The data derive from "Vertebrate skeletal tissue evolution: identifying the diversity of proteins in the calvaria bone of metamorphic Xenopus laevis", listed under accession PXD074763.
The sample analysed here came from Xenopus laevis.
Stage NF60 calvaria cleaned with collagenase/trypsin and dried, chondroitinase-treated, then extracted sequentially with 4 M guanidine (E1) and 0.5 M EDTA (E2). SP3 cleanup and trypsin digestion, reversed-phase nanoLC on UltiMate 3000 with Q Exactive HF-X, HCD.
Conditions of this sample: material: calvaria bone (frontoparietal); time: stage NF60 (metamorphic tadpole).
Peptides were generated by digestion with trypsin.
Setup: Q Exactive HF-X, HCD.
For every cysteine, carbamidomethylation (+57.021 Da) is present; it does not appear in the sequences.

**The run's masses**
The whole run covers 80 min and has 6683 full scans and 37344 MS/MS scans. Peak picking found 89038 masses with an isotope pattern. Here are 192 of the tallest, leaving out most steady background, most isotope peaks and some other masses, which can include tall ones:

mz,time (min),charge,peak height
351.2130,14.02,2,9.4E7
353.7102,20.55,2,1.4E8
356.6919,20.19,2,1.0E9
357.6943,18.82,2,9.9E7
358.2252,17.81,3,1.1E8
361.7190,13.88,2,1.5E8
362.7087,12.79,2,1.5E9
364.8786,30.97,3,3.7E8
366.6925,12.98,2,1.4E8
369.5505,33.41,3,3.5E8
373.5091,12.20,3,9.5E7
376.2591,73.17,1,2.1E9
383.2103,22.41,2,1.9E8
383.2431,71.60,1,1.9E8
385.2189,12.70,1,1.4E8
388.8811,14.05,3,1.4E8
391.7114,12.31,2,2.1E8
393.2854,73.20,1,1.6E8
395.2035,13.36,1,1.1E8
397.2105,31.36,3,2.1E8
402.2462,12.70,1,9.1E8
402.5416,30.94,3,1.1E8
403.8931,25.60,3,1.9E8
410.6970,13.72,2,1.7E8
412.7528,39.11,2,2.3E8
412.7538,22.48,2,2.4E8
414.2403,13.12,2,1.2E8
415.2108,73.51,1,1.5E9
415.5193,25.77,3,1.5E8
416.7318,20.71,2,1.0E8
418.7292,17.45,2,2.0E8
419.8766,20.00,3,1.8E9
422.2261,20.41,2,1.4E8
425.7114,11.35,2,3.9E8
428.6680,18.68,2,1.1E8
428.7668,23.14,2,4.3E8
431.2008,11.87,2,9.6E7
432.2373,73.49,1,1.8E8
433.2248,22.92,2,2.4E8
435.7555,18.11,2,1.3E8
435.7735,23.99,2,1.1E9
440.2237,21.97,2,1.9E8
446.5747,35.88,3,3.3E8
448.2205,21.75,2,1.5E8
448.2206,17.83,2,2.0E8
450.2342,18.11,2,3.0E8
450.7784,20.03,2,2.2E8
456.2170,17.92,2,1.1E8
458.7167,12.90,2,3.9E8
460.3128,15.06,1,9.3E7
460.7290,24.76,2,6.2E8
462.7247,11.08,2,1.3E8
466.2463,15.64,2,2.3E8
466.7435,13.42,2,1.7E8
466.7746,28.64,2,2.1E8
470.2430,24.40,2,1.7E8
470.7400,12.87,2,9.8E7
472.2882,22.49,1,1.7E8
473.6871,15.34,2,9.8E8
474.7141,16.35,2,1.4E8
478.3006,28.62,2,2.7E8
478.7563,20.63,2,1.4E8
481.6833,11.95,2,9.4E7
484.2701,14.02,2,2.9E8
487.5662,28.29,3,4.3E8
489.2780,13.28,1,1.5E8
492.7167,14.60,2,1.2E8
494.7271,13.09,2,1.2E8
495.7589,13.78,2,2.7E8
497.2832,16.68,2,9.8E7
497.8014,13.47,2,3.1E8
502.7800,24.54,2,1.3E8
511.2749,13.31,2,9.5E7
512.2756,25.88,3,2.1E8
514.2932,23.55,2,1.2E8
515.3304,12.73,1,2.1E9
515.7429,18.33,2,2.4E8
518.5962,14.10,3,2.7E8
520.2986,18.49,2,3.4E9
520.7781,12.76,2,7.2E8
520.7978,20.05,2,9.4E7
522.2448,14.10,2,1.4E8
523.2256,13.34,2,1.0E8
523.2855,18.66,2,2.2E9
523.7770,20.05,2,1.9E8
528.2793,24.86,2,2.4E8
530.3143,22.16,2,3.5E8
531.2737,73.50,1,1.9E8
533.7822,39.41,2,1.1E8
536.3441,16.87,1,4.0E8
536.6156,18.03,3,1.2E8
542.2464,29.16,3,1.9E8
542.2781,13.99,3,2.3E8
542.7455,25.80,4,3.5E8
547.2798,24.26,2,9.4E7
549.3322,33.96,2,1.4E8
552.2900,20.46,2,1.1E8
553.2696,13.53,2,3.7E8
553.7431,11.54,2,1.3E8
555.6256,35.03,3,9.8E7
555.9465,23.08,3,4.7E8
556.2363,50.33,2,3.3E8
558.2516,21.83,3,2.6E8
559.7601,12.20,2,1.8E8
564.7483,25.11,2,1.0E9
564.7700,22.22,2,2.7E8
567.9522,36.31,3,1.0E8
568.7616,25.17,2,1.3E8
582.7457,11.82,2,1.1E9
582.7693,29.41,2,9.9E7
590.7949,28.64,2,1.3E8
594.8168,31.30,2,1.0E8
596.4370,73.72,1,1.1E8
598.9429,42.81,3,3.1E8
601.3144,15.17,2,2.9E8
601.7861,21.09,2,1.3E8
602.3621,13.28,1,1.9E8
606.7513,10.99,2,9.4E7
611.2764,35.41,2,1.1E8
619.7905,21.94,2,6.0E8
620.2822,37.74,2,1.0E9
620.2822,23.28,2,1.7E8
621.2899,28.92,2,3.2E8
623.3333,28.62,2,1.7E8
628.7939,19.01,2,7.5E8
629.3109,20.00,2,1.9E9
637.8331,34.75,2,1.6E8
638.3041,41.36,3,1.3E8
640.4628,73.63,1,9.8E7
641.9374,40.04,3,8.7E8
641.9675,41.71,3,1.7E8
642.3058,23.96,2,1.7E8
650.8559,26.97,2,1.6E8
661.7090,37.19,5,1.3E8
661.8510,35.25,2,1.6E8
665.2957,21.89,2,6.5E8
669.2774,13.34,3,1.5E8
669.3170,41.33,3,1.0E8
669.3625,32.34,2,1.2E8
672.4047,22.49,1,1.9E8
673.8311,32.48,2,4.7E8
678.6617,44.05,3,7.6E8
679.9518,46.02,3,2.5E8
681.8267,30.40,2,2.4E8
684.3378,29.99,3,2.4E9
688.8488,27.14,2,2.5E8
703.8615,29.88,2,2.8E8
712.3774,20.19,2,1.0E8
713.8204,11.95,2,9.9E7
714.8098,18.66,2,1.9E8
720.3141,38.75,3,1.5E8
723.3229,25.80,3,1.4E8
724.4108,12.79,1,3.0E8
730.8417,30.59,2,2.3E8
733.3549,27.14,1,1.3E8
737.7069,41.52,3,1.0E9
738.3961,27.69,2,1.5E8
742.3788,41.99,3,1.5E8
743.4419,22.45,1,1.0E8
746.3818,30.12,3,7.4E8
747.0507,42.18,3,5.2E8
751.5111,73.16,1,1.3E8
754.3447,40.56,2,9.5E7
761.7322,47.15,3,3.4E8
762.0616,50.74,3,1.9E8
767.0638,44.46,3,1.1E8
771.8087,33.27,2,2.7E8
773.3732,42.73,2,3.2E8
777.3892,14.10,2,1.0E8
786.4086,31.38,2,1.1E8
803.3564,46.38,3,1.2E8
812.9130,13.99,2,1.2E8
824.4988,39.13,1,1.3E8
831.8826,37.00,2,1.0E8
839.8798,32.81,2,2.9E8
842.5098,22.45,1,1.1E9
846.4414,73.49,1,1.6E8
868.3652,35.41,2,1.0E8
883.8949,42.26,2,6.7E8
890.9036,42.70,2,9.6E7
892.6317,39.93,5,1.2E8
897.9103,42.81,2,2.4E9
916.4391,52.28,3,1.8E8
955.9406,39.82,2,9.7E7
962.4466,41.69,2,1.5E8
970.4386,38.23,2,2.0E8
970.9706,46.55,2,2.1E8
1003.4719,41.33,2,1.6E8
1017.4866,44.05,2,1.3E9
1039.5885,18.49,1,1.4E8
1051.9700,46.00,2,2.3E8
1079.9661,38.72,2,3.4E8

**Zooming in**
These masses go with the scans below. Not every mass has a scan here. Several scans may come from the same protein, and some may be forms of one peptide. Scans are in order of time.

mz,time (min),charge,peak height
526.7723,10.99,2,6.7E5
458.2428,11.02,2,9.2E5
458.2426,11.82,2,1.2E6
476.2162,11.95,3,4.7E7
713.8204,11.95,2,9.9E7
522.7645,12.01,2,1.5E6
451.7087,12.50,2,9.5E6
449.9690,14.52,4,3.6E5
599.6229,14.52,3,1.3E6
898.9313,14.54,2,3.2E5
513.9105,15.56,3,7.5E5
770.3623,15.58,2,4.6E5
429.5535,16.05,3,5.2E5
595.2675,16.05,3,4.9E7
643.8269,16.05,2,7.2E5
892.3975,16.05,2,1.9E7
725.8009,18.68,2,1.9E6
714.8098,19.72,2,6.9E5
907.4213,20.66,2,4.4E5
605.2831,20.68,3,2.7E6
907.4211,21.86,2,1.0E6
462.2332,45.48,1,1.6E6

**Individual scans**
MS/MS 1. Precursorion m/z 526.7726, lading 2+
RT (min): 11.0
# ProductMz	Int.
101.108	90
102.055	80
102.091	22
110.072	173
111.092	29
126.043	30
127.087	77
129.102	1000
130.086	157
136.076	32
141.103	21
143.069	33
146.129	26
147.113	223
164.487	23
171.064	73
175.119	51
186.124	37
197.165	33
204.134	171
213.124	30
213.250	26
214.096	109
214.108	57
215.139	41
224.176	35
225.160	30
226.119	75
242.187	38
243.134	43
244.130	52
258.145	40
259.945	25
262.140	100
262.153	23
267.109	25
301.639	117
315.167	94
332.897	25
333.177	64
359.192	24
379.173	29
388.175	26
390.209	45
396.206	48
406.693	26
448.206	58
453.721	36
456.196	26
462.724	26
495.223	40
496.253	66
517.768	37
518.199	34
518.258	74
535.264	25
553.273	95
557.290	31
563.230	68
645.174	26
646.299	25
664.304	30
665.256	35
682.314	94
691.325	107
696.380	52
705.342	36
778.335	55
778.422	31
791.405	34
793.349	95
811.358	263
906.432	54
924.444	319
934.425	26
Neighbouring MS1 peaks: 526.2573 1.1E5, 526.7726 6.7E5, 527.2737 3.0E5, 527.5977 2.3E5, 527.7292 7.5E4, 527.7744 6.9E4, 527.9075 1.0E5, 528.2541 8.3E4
Ion assignments: y1 +K 147.113, y2 +D 262.140, y4 +PH 496.253, y5 +G 553.273, y6 +E 682.314, y7 +E 811.358, y8 +L 924.444, y8²⁺ 462.724, b2 +KL 242.187, b5 +EEG 557.290, b7 +PH 791.405, b7²⁺ 396.206, b8 +D 906.432, b8²⁺ 453.721, y1-H2O 129.102, y1-NH3 130.086, y2-H2O 244.130, y5-H2O 535.264, y6-H2O 664.304, y7-H2O 793.349, b2-H2O 224.176, b2-NH3 225.160, a1 101.108, precursor-H2O²⁺ 517.768, precursor-NH3²⁺ 518.258, internal-LE-CO 215.139, internal-LE 243.134, imm(E) 102.055, imm(H) 110.072
Matches:
#1 KLEEGPHDK 99%
From: MGC86518 protein (serpinf2.S, Q66IN0)

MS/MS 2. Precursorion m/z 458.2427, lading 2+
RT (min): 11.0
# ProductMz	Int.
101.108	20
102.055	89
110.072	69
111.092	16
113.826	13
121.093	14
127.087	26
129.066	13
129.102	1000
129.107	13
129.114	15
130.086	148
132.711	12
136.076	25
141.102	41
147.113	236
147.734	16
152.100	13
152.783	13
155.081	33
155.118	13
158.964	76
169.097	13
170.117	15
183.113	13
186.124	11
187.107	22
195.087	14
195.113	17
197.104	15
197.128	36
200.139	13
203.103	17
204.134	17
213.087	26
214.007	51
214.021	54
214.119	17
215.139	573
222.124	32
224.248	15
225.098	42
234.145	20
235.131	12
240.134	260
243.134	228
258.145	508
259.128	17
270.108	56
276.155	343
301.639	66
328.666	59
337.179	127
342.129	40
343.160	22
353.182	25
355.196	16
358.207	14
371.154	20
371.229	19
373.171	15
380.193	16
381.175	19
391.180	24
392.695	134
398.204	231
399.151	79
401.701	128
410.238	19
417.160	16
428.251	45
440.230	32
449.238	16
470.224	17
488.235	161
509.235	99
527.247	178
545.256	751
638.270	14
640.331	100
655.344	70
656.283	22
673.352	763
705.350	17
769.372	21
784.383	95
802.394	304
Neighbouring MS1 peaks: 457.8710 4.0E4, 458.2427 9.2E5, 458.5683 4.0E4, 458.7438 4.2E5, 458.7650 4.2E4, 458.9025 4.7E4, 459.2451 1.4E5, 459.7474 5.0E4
Ion assignments: y1 +K 147.113, y2 +E 276.155, y3 +D 391.180, y4 +P 488.235, y5 +G 545.256, y6 +K 673.352, y6²⁺ 337.179, y7 +E 802.394, y7²⁺ 401.701, b2 +LE 243.134, b3 +K 371.229, b4 +G 428.251, b6 +PD 640.331, b7 +E 769.372, y1-H2O 129.102, y1-NH3 130.086, y2-H2O 258.145, y2-NH3 259.128, y3-H2O 373.171, y4-H2O 470.224, y5-H2O 527.247, y6-H2O 655.344, y6-NH3²⁺ 328.666, y7-H2O 784.383, y7-H2O²⁺ 392.695, b4-H2O 410.238, a2 215.139, precursor-H2O²⁺ 449.238, internal-GP-CO 127.087, internal-GP 155.081, internal-KG 186.124, internal-PD 213.087, internal-GPD 270.108, internal-PDE 342.129, internal-KGPD 398.204, internal-GPDE 399.151, imm(K) 101.108, imm(E) 102.055
Matches:
#1 LEKGPDEK 99%
From: MGC86518 protein (serpinf2.S, Q66IN0)

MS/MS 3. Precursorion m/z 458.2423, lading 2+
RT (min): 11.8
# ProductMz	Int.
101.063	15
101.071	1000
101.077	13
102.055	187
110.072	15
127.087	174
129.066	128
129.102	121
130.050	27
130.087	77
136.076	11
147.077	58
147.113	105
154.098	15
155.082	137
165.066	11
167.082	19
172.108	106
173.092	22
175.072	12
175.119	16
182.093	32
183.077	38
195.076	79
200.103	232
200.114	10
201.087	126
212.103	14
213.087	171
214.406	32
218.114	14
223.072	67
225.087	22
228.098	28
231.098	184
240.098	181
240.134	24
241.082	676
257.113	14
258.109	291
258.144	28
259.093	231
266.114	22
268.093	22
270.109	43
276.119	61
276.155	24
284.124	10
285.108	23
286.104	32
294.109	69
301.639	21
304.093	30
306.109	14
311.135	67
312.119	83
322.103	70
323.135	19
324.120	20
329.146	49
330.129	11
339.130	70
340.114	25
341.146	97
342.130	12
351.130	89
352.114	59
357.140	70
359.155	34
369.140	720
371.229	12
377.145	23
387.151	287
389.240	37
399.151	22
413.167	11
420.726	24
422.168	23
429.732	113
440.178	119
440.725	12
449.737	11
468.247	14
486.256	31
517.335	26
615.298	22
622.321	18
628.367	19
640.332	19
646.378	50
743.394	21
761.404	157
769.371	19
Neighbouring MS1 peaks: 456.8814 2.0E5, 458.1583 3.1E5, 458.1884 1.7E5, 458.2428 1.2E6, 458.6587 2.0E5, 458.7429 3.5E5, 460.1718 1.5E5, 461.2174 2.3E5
Ion assignments: y1 +K 147.113, y2 +E 276.155, y3 +L 389.240, y4 +K 517.335, y5 +E 646.378, y6 +D 761.404, y7²⁺ +P 429.732, b2 +GP 155.082, b3 +D 270.109, b4 +E 399.151, b6 +KL 640.332, b7 +E 769.371, y1-H2O 129.102, y1-NH3 130.087, y2-H2O 258.144, y3-H2O 371.229, y5-H2O 628.367, y6-H2O 743.394, y7-H2O²⁺ 420.726, b6-H2O 622.321, a2 127.087, imm(E) 102.055
Matches:
#1 GPDEKLEK 90%
From: MGC86518 protein (serpinf2.S, Q66IN0)

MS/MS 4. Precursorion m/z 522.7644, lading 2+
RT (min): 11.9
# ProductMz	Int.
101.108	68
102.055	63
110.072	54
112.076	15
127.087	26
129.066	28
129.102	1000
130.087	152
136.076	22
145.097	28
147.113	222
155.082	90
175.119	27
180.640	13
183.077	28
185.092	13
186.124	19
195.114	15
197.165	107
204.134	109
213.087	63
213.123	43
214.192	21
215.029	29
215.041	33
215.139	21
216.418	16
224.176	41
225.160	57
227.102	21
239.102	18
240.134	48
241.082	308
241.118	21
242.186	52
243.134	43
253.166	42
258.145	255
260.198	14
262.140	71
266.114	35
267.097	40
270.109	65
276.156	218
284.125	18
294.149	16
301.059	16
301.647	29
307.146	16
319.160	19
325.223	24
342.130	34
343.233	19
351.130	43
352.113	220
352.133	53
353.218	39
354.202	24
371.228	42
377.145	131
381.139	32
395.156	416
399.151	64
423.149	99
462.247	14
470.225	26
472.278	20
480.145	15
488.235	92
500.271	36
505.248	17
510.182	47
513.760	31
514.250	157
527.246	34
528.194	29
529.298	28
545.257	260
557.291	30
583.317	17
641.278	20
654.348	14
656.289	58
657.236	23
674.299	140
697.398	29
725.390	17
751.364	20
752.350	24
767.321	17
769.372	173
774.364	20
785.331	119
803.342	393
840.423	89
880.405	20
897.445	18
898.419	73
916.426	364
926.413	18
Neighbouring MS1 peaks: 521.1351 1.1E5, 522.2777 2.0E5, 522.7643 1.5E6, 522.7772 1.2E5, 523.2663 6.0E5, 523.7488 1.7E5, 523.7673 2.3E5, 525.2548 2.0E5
Ion assignments: y1 +K 147.113, y2 +E 276.156, y4 +PD 488.235, y5 +G 545.257, y6 +E 674.299, y7 +E 803.342, y8 +L 916.426, b2 +KL 242.186, b3 +E 371.228, b4 +E 500.271, b5 +G 557.291, b6 +P 654.348, b7 +D 769.372, b8 +E 898.419, y1-H2O 129.102, y1-NH3 130.087, y2-H2O 258.145, y4-H2O 470.225, y5-H2O 527.246, y6-H2O 656.289, y7-H2O 785.331, b2-H2O 224.176, b2-NH3 225.160, b3-H2O 353.218, b3-NH3 354.202, b6-NH3²⁺ 319.160, b7-H2O 751.364, b7-NH3 752.350, b8-H2O 880.405, a1 101.108, a2 214.192, a3 343.233, a4 472.278, a5 529.298, precursor-H2O²⁺ 513.760, precursor-NH3²⁺ 514.250, internal-GP-CO 127.087, internal-GP 155.082, internal-PD-CO 185.092, internal-PD 213.087, internal-LE-CO 215.139, internal-LE 243.134, internal-EGP-H2O 266.114, internal-GPD 270.109, internal-EGP 284.125, internal-PDE 342.130, internal-EGPD 399.151, imm(E) 102.055
Matches:
#1 KLEEGPDEK 99%
From: MGC86518 protein (serpinf2.S, Q66IN0)

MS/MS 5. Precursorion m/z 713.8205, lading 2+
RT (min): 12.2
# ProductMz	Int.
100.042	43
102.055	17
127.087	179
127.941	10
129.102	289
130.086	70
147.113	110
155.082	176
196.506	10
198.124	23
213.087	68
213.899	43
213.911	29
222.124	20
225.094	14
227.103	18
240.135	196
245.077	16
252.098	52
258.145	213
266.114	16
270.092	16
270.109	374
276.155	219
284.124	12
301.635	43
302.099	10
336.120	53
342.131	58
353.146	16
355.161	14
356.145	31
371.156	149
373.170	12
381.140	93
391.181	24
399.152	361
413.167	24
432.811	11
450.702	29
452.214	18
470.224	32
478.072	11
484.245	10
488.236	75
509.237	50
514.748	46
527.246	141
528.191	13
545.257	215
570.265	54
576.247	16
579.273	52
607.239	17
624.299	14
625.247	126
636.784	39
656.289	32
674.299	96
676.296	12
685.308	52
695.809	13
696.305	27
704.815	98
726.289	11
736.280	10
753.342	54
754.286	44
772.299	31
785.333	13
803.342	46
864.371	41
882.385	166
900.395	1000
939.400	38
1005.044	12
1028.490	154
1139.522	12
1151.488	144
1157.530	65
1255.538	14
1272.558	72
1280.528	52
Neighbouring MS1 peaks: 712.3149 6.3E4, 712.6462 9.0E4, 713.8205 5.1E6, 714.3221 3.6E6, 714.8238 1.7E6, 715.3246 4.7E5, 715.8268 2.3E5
Ion assignments: y1 +K 147.113, y2 +E 276.155, y3 +D 391.181, y4 +P 488.236, y5 +G 545.257, y6 +E 674.299, y7 +E 803.342, y8 +P 900.395, y8²⁺ 450.702, y9 +K 1028.490, y9²⁺ 514.748, y10 +E 1157.530, y10²⁺ 579.273, y11 +D 1272.558, y11²⁺ 636.784, y12²⁺ +P 685.308, b2 +GP 155.082, b3 +D 270.109, b4 +E 399.152, b5 +K 527.246, b6 +P 624.299, b7 +E 753.342, b8 +E 882.385, b9 +G 939.400, b11 +PD 1151.488, b11²⁺ 576.247, b12 +E 1280.528, y1-H2O 129.102, y1-NH3 130.086, y2-H2O 258.145, y3-H2O 373.170, y4-H2O 470.224, y6-H2O 656.289, y7-H2O 785.333, y10-H2O 1139.522, y10-H2O²⁺ 570.265, y11-NH3 1255.538, b3-H2O 252.098, b4-H2O 381.140, b5-H2O 509.237, b8-H2O 864.371, a2 127.087, a4 371.156, precursor-H2O²⁺ 704.815, internal-PD 213.087, internal-PE 227.103, internal-DE 245.077, internal-EGP-H2O 266.114, internal-EGP 284.124, internal-PDE 342.131, internal-PEE 356.145, internal-PEEG 413.167, internal-PEEGPD 625.247, imm(E) 102.055
Matches:
#1 GPDEKPEEGPDEK 99%
From: MGC86518 protein (serpinf2.S, Q66IN0)

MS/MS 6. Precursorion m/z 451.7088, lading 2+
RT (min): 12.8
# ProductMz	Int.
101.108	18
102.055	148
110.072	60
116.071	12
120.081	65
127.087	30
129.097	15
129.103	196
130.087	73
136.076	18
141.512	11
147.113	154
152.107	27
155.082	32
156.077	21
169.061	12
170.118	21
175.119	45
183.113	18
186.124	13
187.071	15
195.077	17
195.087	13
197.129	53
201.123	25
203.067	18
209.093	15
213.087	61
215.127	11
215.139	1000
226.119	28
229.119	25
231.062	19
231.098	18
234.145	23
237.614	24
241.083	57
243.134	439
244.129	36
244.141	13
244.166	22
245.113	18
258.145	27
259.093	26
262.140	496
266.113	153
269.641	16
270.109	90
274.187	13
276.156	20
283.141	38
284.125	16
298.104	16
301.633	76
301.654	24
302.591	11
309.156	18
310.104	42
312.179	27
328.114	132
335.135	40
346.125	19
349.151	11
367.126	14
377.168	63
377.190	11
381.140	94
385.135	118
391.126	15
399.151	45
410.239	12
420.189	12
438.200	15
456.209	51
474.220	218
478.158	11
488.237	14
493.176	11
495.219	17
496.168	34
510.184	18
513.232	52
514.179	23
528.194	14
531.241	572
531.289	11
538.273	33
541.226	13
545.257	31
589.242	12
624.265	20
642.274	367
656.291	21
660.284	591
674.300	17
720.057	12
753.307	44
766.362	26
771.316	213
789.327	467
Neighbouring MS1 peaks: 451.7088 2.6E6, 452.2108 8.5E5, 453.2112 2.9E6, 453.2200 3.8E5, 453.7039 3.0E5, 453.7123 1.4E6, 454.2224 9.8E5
Ion assignments: y1 +K 147.113, y2 +E 276.156, y4 +PD 488.237, y5 +G 545.257, y6 +E 674.300, y7 +D 789.327, b2 +LD 229.119, y1-H2O 129.103, y1-NH3 130.087, y2-H2O 258.145, y6-H2O 656.291, y7-H2O 771.316, a2 201.123, imm(K) 101.108, imm(E) 102.055
Matches:
#1 LDEGPDEK 90%
From: MGC86518 protein (serpinf2.S, Q66IN0)

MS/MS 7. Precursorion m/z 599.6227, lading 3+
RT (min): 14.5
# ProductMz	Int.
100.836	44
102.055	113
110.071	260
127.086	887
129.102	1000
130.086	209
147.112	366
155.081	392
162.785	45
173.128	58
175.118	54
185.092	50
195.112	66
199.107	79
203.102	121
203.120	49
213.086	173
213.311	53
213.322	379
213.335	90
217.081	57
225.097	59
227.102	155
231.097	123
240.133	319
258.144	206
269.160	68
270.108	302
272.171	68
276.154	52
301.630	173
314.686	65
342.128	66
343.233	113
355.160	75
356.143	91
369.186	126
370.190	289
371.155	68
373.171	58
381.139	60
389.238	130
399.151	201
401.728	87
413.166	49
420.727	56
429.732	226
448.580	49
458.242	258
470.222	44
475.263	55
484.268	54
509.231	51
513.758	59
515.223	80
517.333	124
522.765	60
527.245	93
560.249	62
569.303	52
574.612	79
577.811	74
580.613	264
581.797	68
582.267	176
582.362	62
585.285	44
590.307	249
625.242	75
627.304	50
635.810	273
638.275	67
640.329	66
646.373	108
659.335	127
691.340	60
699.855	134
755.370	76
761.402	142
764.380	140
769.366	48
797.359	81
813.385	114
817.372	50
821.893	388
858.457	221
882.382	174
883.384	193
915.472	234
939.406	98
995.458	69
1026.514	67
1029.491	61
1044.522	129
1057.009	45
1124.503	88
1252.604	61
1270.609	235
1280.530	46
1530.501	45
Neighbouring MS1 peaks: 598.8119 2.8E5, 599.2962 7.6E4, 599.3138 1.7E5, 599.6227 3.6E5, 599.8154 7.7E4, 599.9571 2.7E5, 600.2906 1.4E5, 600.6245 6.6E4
Compared with scan 5, the neutral mass is about 370.22 Da heavier. Recurring here: that scan's b3, b4, b5, b8, b9, b12, y1 and y2. Moved by the same mass: that scan's y3 to 761.402 (y6 here), y4 to 858.457 (y7 here), y5 to 915.472 (y8 here), y6 to 1044.522 (y9 here), y8 to 1270.609 (y11 here).
Ion assignments: y1 +K 147.112, y2 +E 276.154, y3 +L 389.238, y4 +K 517.333, y5 +E 646.373, y6 +D 761.402, y7 +P 858.457, y7²⁺ 429.732, y8 +G 915.472, y8²⁺ 458.242, y9 +E 1044.522, y9²⁺ 522.765, y11 +PE 1270.609, y11²⁺ 635.810, y12²⁺ +K 699.855, y13²⁺ +E 764.380, y14²⁺ +D 821.893, y15³⁺ +P 580.613, b2 +GP 155.081, b3 +D 270.108, b4 +E 399.151, b5 +K 527.245, b8 +PEE 882.382, b9 +G 939.406, b12 +PDE 1280.530, y1-H2O 129.102, y1-NH3 130.086, y2-H2O 258.144, y5-H2O²⁺ 314.686, y7-H2O²⁺ 420.727, y9-H2O 1026.514, y9-H2O²⁺ 513.758, y11-H2O 1252.604, y11-NH3²⁺ 627.304, y12-NH3²⁺ 691.340, y13-H2O²⁺ 755.370, y14-NH3²⁺ 813.385, b4-H2O 381.139, b5-H2O 509.231, b15-NH3²⁺ 817.372, a2 127.086, a4 371.155, internal-PD-CO 185.092, internal-PE-CO 199.107, internal-PD 213.086, internal-PE 227.102, internal-PDE 342.128, internal-DEK-H2O 355.160, internal-PEE 356.143, internal-DEK 373.171, internal-PEEG 413.166, internal-PDEK 470.222, internal-PEEGPD 625.242, imm(E) 102.055, b8+i 883.384
Matches:
#1 GPDEKPEEGPDEKLEK 99%
From: MGC86518 protein (serpinf2.S, Q66IN0)

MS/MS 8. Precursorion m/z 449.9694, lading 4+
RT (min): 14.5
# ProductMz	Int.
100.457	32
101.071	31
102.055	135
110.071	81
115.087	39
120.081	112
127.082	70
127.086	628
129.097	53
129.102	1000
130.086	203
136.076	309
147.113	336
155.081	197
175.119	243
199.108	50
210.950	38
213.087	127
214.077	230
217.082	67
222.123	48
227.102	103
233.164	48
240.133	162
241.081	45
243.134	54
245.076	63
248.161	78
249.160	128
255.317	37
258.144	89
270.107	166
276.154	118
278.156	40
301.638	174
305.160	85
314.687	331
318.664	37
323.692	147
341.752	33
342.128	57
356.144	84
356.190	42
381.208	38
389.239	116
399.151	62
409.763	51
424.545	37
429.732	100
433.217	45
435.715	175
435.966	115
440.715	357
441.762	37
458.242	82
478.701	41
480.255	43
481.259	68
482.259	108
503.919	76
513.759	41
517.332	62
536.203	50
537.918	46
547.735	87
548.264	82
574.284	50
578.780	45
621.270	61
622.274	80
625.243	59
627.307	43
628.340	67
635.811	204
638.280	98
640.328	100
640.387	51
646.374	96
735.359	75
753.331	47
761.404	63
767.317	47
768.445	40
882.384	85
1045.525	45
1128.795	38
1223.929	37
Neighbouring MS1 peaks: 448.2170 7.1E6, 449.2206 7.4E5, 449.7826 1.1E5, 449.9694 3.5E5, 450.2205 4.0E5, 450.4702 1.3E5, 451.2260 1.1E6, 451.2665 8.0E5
Same neutral mass as scan 7, at another charge and at about the same time. The peaks in common include scan 7's y2, y3, y4, y5, y6, y7²⁺, y8²⁺ and y11²⁺.
Ion assignments: y1 +K 147.113, y2 +E 276.154, y3 +L 389.239, y4 +K 517.332, y5 +E 646.374, y5²⁺ 323.692, y6 +D 761.404, y6²⁺ 381.208, y7²⁺ +P 429.732, y8²⁺ +G 458.242, y11²⁺ +PEE 635.811, y14³⁺ +DEK 548.264, y15⁴⁺ +P 435.715, b2 +GP 155.081, b3 +D 270.107, b4 +E 399.151, b8 882.384, y1-H2O 129.102, y1-NH3 130.086, y2-H2O 258.144, y5-H2O²⁺ 314.687, y9-H2O²⁺ 513.759, a2 127.086, internal-PDE 342.128, internal-PEE 356.144, internal-PEEGPD 625.243, imm(E) 102.055, y15⁴⁺+i 435.966
Matches:
#1 GPDEKPEEGPDEKLEK 99%
From: MGC86518 protein (serpinf2.S, Q66IN0)

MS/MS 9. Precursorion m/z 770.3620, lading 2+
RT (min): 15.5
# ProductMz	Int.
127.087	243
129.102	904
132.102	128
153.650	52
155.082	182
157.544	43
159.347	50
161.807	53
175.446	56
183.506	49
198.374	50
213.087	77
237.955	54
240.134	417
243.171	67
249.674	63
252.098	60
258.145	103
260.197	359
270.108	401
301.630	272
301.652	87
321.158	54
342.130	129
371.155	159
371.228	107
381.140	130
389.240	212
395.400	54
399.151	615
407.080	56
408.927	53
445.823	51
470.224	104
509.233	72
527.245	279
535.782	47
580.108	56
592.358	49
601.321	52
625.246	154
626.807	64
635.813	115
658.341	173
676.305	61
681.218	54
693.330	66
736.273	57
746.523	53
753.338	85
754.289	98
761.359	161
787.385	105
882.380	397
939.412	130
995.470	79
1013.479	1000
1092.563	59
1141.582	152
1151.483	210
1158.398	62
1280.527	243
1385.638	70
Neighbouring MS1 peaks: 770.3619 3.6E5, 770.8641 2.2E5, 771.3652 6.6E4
Relative to scan 5, this peptide measures about 113.08 Da heavier. Shared peaks include that scan's b3, b4, b5, b7, b8, b9, b11 and b12. Moved by the same mass: that scan's y1 to 260.197 (y2 here), y2 to 389.240 (y3 here), y4 to 601.321 (y5 here), y5 to 658.341 (y6 here), y6 to 787.385 (y7 here).
Ion assignments: y1 +L 132.102, y2 +K 260.197, y3 +E 389.240, y5 +PD 601.321, y6 +G 658.341, y7 +E 787.385, y9 +PE 1013.479, y10 +K 1141.582, y11²⁺ +E 635.813, y12 +D 1385.638, y12²⁺ 693.330, b2 +GP 155.082, b3 +D 270.108, b4 +E 399.151, b5 +K 527.245, b7 +PE 753.338, b8 +E 882.380, b9 +G 939.412, b11 +PD 1151.483, b12 +E 1280.527, y2-NH3 243.171, y3-H2O 371.228, y9-H2O 995.470, y11-H2O²⁺ 626.807, b3-H2O 252.098, b4-H2O 381.140, b5-H2O 509.233, a2 127.087, a4 371.155, precursor-H2O²⁺ 761.359, internal-PD 213.087, internal-EK-H2O 240.134, internal-EK 258.145, internal-PDE 342.130, internal-PDEK 470.224, internal-PEEGPD 625.246
Matches:
#1 GPDEKPEEGPDEKL 99%
From: MGC86518 protein (serpinf2.S, Q66IN0)

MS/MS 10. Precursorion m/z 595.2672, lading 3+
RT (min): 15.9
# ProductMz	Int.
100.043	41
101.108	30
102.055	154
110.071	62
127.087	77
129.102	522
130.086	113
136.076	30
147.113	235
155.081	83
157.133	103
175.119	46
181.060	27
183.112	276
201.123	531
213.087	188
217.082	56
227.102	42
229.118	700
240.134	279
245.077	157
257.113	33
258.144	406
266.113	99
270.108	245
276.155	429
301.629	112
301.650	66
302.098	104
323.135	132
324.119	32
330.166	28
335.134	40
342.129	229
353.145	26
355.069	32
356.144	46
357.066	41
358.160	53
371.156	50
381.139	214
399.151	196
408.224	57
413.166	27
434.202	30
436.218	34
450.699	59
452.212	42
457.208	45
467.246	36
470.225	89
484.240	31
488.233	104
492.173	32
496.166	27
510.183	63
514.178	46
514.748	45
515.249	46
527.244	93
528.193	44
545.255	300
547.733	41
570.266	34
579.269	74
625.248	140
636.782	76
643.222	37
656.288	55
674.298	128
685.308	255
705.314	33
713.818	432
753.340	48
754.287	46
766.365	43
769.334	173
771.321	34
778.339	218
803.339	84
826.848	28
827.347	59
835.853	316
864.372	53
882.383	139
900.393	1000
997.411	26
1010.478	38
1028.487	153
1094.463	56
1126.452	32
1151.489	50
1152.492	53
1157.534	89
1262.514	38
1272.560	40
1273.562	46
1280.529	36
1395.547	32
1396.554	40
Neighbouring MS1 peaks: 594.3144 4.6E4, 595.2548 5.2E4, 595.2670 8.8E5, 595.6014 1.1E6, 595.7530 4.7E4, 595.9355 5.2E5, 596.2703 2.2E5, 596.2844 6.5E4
Compared with scan 5, this peptide measures about 357.15 Da heavier. The peaks in common include scan 5's y8²⁺, y9, y9²⁺, y10, y10²⁺, y11, y11²⁺ and y12²⁺.
Ion assignments: y1 +K 147.113, y2 +E 276.155, y4 +PD 488.233, y5 +G 545.255, y6 +E 674.298, y7 +E 803.339, y8 +P 900.393, y8²⁺ 450.699, y9 +K 1028.487, y9²⁺ 514.748, y10 +E 1157.534, y10²⁺ 579.269, y11 +D 1272.560, y11²⁺ 636.782, y12²⁺ +P 685.308, y13²⁺ +G 713.818, y14²⁺ +E 778.339, y15²⁺ +D 835.853, b2 +LD 229.118, b3 +E 358.160, y1-H2O 129.102, y1-NH3 130.086, y2-H2O 258.144, y4-H2O 470.225, y5-H2O 527.244, y6-H2O 656.288, y8-H2O 882.383, y9-H2O 1010.478, y10-H2O²⁺ 570.266, y14-H2O²⁺ 769.334, y15-H2O²⁺ 826.848, y15-NH3²⁺ 827.347, a2 201.123, a3 330.166, internal-GP-CO 127.087, internal-GP 155.081, internal-PD 213.087, internal-DE-CO 217.082, internal-PE 227.102, internal-DE 245.077, internal-GPD 270.108, internal-DEG 302.098, internal-PDE-H2O 324.119, internal-PDE 342.129, internal-PEE 356.144, internal-DEGP 399.151, internal-PEEG 413.166, internal-EKPE 484.240, internal-PEEGPD 625.248, imm(K) 101.108, imm(E) 102.055, y9²⁺+i 515.249, y11+i 1273.562
Matches:
#1 LDEGPDEKPEEGPDEK 99%
From: MGC86518 protein (serpinf2.S, Q66IN0)

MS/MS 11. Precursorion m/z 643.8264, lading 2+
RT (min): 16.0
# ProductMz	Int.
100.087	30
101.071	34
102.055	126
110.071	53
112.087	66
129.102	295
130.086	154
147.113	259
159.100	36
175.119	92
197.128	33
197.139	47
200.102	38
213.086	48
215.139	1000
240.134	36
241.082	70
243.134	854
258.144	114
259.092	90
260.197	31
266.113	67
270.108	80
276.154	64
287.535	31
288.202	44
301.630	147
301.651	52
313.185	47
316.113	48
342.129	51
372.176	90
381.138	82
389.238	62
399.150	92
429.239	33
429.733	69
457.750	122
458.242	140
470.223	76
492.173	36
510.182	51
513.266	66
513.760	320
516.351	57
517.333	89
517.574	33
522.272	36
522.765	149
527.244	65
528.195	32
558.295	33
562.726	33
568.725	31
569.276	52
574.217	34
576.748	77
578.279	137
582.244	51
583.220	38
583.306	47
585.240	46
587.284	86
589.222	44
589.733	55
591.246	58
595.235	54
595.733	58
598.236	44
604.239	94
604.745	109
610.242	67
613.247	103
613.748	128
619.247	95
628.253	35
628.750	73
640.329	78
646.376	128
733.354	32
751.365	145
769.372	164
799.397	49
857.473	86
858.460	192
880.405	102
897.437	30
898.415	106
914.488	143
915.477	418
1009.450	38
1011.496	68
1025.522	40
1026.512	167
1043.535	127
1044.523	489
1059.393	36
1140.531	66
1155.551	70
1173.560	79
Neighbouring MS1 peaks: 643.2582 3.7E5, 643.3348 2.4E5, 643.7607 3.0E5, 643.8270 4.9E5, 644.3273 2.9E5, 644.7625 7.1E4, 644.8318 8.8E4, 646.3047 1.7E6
Against scan 3, this peptide measures about 371.17 Da heavier. The peaks in common include that scan's y1, y2, y3, y4, y5 and y7²⁺. Moved by the same mass: that scan's b6 to 1011.496 (b9 here), b7 to 1140.531 (b10 here).
Ion assignments: y1 +K 147.113, y2 +E 276.154, y3 +L 389.238, y4 +K 517.333, y5 +E 646.376, y7 +PD 858.460, y7²⁺ 429.733, y8 +G 915.477, y8²⁺ 458.242, y9 +E 1044.523, y9²⁺ 522.765, y10 +E 1173.560, y10²⁺ 587.284, b2 +LE 243.134, b3 +E 372.176, b8 898.415, b9 +L 1011.496, b10 +E 1140.531, y1-H2O 129.102, y1-NH3 130.086, y2-H2O 258.144, y9-H2O 1026.512, y9-H2O²⁺ 513.760, y10-H2O 1155.551, y10-H2O²⁺ 578.279, b8-H2O 880.405, a2 215.139, internal-PD 213.086, internal-EE-H2O 241.082, internal-EE 259.092, internal-GPD 270.108, internal-EEG 316.113, internal-PDE 342.129, internal-EGPD 399.150, internal-PDEK 470.223, internal-PDEKL 583.306, imm(E) 102.055
Matches:
#1 LEEGPDEKLEK 99%
From: MGC86518 protein (serpinf2.S, Q66IN0)

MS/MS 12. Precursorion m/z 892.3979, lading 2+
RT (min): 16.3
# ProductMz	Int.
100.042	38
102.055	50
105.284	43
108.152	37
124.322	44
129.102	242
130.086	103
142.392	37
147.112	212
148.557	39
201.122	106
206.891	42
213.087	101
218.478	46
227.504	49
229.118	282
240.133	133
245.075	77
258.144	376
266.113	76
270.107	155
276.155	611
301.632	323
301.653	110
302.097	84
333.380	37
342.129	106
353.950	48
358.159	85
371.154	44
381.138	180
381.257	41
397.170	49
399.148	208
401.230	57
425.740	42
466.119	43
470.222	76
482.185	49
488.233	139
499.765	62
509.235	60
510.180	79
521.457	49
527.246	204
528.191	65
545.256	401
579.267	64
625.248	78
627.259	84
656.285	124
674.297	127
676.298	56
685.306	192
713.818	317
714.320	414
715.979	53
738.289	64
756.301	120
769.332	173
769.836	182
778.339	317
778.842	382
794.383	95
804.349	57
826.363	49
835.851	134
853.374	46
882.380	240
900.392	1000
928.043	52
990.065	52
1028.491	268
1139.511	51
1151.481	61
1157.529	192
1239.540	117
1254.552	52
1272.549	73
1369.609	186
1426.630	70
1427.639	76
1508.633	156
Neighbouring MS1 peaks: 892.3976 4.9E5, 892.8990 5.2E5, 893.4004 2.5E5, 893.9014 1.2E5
The same neutral mass as scan 10, at another charge and at about the same time. The peaks in common include that scan's y9, y10, y10²⁺, y11, y12²⁺, y13²⁺, y14²⁺ and y15²⁺.
Ion assignments: y1 +K 147.112, y2 +E 276.155, y4 +PD 488.233, y5 +G 545.256, y6 +E 674.297, y8 +PE 900.392, y9 +K 1028.491, y10 +E 1157.529, y10²⁺ 579.267, y11 +D 1272.549, y12 +P 1369.609, y12²⁺ 685.306, y13 +G 1426.630, y13²⁺ 713.818, y14²⁺ +E 778.339, y15²⁺ +D 835.851, b2 +LD 229.118, b3 +E 358.159, b6 +GPD 627.259, b7 +E 756.301, b11 1239.540, b14 +GPD 1508.633, y1-H2O 129.102, y1-NH3 130.086, y2-H2O 258.144, y4-H2O 470.222, y5-H2O 527.246, y6-H2O 656.285, y8-H2O 882.380, y10-H2O 1139.511, y11-H2O 1254.552, y12-H2O²⁺ 676.298, y14-H2O²⁺ 769.332, b4-H2O 397.170, b7-H2O 738.289, a2 201.122, internal-PD 213.087, internal-DE 245.075, internal-GPD 270.107, internal-DEG 302.097, internal-PDE 342.129, internal-DEGP 399.148, internal-PEEGPD 625.248, imm(E) 102.055, y13²⁺+i 714.320, y14-H2O²⁺+i 769.836, y14²⁺+i 778.842, y13+i 1427.639
Matches:
#1 LDEGPDEKPEEGPDEK 99%
From: MGC86518 protein (serpinf2.S, Q66IN0)

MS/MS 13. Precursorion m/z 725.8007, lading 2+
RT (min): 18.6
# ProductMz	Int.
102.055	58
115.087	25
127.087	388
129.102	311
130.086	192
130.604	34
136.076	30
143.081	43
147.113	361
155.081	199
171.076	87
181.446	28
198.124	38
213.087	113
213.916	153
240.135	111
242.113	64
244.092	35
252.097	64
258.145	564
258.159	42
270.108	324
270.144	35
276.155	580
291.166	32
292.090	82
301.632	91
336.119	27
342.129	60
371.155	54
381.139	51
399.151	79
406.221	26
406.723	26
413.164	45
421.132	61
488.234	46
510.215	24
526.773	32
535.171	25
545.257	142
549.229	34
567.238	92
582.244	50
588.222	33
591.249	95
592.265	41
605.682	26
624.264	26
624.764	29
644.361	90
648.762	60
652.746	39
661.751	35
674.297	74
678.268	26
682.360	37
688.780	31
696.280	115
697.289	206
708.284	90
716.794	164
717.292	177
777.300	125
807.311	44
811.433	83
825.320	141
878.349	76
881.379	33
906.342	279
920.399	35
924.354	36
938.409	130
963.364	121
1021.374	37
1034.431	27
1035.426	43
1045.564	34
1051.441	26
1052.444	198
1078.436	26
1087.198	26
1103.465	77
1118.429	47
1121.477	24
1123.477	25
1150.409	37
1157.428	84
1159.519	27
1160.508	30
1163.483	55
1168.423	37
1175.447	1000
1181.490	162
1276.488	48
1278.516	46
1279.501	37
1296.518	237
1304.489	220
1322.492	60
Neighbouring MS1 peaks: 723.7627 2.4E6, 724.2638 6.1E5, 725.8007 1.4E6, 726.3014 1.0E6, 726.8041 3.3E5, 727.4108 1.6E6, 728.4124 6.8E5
Ion assignments: y1 +K 147.113, y2 +E 276.155, y4 +PD 488.234, y5 +G 545.257, y6 +E 674.297, y7 +E[Cation:Na] 825.320, y7²⁺ 413.164, y8 +L 938.409, y9 +N 1052.444, y10 +E 1181.490, y10²⁺ 591.249, y11 +D 1296.518, y11²⁺ 648.762, y12²⁺ +P 697.289, b2 +GP 155.081, b3 +D 270.108, b4 +E 399.151, b7 +NLE[Cation:Na] 777.300, b8 +E 906.342, b9 +G 963.364, b11 +PD 1175.447, b12 +E 1304.489, y1-H2O 129.102, y1-NH3 130.086, y2-H2O 258.145, y7-H2O 807.311, y8-H2O 920.399, y9-H2O 1034.431, y9-NH3 1035.426, y10-H2O 1163.483, y10-H2O²⁺ 582.244, y11-H2O 1278.516, y11-NH3 1279.501, y12-NH3²⁺ 688.780, b3-H2O 252.097, b4-H2O 381.139, b11-H2O 1157.428, a2 127.087, a3 242.113, a4 371.155, a8 878.349, a12 1276.488, precursor-H2O²⁺ 716.794, precursor-NH3²⁺ 717.292, internal-PD 213.087, internal-EN 244.092, internal-PDE 342.129, imm(E) 102.055
Matches:
#1 GPDENLEEGPDEK with a sodium ion in place of a proton (+21.982 Da) (unlocalised) 90%
From: MGC86518 protein (serpinf2.S, Q66IN0)

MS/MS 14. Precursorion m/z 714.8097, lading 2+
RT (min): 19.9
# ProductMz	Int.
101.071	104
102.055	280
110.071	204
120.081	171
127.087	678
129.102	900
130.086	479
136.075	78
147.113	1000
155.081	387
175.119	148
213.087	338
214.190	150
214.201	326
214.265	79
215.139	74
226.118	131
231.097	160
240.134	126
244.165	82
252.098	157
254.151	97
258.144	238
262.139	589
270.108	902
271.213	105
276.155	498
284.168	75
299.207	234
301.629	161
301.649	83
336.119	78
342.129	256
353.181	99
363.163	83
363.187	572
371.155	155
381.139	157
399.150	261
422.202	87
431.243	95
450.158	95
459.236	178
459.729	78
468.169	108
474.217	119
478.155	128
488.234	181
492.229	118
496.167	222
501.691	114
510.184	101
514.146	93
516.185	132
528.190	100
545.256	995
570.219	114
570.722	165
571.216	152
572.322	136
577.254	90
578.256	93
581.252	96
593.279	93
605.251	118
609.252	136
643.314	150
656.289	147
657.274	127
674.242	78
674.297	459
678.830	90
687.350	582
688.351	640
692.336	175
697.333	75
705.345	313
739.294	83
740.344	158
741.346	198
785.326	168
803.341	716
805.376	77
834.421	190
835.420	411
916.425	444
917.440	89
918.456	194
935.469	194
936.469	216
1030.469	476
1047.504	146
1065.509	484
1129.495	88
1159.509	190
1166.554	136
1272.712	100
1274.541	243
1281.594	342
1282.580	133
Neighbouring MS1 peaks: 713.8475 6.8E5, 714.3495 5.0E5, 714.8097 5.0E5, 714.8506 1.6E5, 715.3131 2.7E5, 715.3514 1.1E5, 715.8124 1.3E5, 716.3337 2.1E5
Compared with scan 13, the neutral mass is about 21.98 Da lighter. Recurring here: scan 13's b2, b3, b4, y1, y2, y4, y5 and y6. Shifted by that mass: that scan's y7 to 803.341, y8 to 916.425, y9 to 1030.469, y10 to 1159.509, y11 to 1274.541.
Ion assignments: y1 +K 147.113, y2 +E 276.155, y4 +PD 488.234, y5 +G 545.256, y6 +E 674.297, y7 +E 803.341, y8 +L 916.425, y9 +N 1030.469, y10 +E 1159.509, y11 +D 1274.541, b2 +GP 155.081, b3 +D 270.108, b4 +E 399.150, y1-H2O 129.102, y1-NH3 130.086, y2-H2O 258.144, y6-H2O 656.289, y6-NH3 657.274, y7-H2O 785.326, b3-H2O 252.098, b4-H2O 381.139, b5-NH3 496.167, b6-NH3 609.252, a2 127.087, a4 371.155, internal-PD 213.087, internal-PDE 342.129, imm(E) 102.055
Matches:
#1 GPDENLEEGPDEK 99%
From: MGC86518 protein (serpinf2.S, Q66IN0)

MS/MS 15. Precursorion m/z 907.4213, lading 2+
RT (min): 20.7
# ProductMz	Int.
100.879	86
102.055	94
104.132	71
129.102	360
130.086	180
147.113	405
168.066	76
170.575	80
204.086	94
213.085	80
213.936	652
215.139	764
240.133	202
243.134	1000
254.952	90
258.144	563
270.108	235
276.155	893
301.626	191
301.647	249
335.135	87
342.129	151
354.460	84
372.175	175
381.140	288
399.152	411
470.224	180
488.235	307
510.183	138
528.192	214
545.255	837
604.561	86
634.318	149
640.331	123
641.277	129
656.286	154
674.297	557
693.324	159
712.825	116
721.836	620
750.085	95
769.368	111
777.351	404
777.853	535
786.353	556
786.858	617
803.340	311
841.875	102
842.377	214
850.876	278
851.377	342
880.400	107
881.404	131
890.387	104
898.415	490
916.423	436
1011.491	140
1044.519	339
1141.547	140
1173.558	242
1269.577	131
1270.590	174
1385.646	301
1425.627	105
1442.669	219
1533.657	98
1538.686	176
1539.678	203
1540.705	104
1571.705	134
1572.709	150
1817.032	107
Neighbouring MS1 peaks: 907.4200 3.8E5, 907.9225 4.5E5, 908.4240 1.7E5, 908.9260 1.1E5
Against scan 4, the neutral mass is about 769.31 Da heavier. Recurring here: scan 4's y1, y2, y4, y5, y6, y7 and y8. Shifted by that mass: scan 4's b2 to 1011.491 (b9 here), b4 to 1269.577 (b11 here), b7 to 1538.686 (b14 here).
Ion assignments: y1 +K 147.113, y2 +E 276.155, y4 +PD 488.235, y5 +G 545.255, y6 +E 674.297, y7 +E 803.340, y8 +L 916.423, y9 +K 1044.519, y10 +E 1173.558, y12 +PD 1385.646, y12²⁺ 693.324, y13 +G 1442.669, y13²⁺ 721.836, y14 +E 1571.705, y14²⁺ 786.353, y15²⁺ +E 850.876, b2 +LE 243.134, b3 +E 372.175, b6 +GPD 641.277, b8 +EK 898.415, b9 +L 1011.491, b11 +EE 1269.577, b14 +GPD 1538.686, y1-H2O 129.102, y1-NH3 130.086, y2-H2O 258.144, y4-H2O 470.224, y6-H2O 656.286, y11-H2O 1270.590, y13-NH3 1425.627, y13-H2O²⁺ 712.825, y14-H2O²⁺ 777.351, y14-NH3²⁺ 777.853, y15-H2O²⁺ 841.875, b8-H2O 880.400, a2 215.139, internal-PD 213.085, internal-GPD 270.108, internal-PDE 342.129, internal-EGPD 399.152, imm(E) 102.055, y14²⁺+i 786.858, y15²⁺+i 851.377, b14+i 1539.678, y14+i 1572.709
Matches:
#1 LEEGPDEKLEEGPDEK 99%
From: MGC86518 protein (serpinf2.S, Q66IN0)

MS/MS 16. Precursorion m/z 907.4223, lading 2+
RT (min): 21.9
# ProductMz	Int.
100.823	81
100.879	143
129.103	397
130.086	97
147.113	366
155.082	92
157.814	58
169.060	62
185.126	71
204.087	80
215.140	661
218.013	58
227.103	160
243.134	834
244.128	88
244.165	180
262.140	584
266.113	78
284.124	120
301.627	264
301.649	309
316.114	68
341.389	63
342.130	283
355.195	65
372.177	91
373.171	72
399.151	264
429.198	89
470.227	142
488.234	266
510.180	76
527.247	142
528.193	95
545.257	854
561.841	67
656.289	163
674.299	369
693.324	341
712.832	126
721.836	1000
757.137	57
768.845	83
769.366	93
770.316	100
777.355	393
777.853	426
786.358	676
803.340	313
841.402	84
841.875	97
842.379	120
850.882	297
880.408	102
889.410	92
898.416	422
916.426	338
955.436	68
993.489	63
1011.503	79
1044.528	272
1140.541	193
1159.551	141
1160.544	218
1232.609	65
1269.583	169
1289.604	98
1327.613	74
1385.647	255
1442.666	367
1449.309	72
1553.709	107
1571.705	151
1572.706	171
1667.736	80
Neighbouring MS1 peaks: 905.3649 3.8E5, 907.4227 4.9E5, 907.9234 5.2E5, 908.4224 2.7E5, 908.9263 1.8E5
Same precursor as scan 15. Recurring here: scan 15's y9, y12, y12²⁺, y13, y13²⁺, y14, y14²⁺ and y15²⁺.
Ion assignments: y1 +K 147.113, y4 +PDE 488.234, y5 +G 545.257, y6 +E 674.299, y7 +E 803.340, y8 +L 916.426, y9 +K 1044.528, y12 +PDE 1385.647, y12²⁺ 693.324, y13 +G 1442.666, y13²⁺ 721.836, y14 +E 1571.705, y14²⁺ 786.358, y15²⁺ +E 850.882, b2 +LE 243.134, b3 +E 372.177, b4 +G 429.198, b7 +PDE 770.316, b8 +K 898.416, b9 +L 1011.503, b10 +E 1140.541, b11 +E 1269.583, b15 1667.736, y1-H2O 129.103, y1-NH3 130.086, y3-H2O 373.171, y4-H2O 470.227, y5-H2O 527.247, y6-H2O 656.289, y13-H2O²⁺ 712.832, y14-H2O 1553.709, y14-H2O²⁺ 777.355, y15-H2O²⁺ 841.875, b8-H2O 880.408, b9-H2O 993.489, a2 215.140, internal-GP 155.082, internal-EGP-H2O 266.113, internal-EGP 284.124, internal-EEG 316.114, internal-PDE 342.130, internal-EGPD 399.151, y14-H2O²⁺+i 777.853, y15-H2O²⁺+i 842.379, y14+i 1572.706
Matches:
#1 LEEGPDEKLEEGPDEK 50%
#2 LEEGPDEKLEEGPEDK 45%
From: MGC86518 protein (serpinf2.S, Q66IN0), if the peptide is right

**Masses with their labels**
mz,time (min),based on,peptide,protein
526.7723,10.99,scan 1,KLEEGPHDK,serpinf2.S
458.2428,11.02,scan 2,LEKGPDEK,serpinf2.S
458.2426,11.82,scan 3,GPDEKLEK,serpinf2.S
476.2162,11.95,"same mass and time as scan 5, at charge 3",GPDEKPEEGPDEK,serpinf2.S
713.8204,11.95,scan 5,GPDEKPEEGPDEK,serpinf2.S
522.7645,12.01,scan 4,KLEEGPDEK,serpinf2.S
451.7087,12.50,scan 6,LDEGPDEK,serpinf2.S
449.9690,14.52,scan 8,GPDEKPEEGPDEKLEK,serpinf2.S
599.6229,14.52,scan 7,GPDEKPEEGPDEKLEK,serpinf2.S
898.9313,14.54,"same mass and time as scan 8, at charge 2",GPDEKPEEGPDEKLEK,serpinf2.S
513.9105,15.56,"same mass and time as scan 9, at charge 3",GPDEKPEEGPDEKL,serpinf2.S
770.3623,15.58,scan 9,GPDEKPEEGPDEKL,serpinf2.S
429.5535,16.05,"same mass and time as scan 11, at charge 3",LEEGPDEKLEK,serpinf2.S
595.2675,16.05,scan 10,LDEGPDEKPEEGPDEK,serpinf2.S
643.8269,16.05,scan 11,LEEGPDEKLEK,serpinf2.S
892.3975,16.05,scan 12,LDEGPDEKPEEGPDEK,serpinf2.S
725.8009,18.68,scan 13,GPDENLEEGPDEK with a sodium ion in place of a proton (+21.982 Da); the site is not settled,serpinf2.S
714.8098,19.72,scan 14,GPDENLEEGPDEK,serpinf2.S
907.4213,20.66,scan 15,LEEGPDEKLEEGPDEK,serpinf2.S
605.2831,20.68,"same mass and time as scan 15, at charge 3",LEEGPDEKLEEGPDEK,serpinf2.S
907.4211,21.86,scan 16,LEEGPDEKLEEGPDEK (uncertain),"serpinf2.S, if the peptide is right"
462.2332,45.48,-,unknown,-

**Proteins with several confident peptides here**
- Scans 1, 2, 3, 4, 5, 6, 7, 8, 9, 10, 11, 12, 13, 14 and 15: 12 peptides of MGC86518 protein (serpinf2.S, Q66IN0). These scans cover residues 101-116, 120-164, 173-183 and 228-236 of its 705 residues. Scan 16 may belong here too.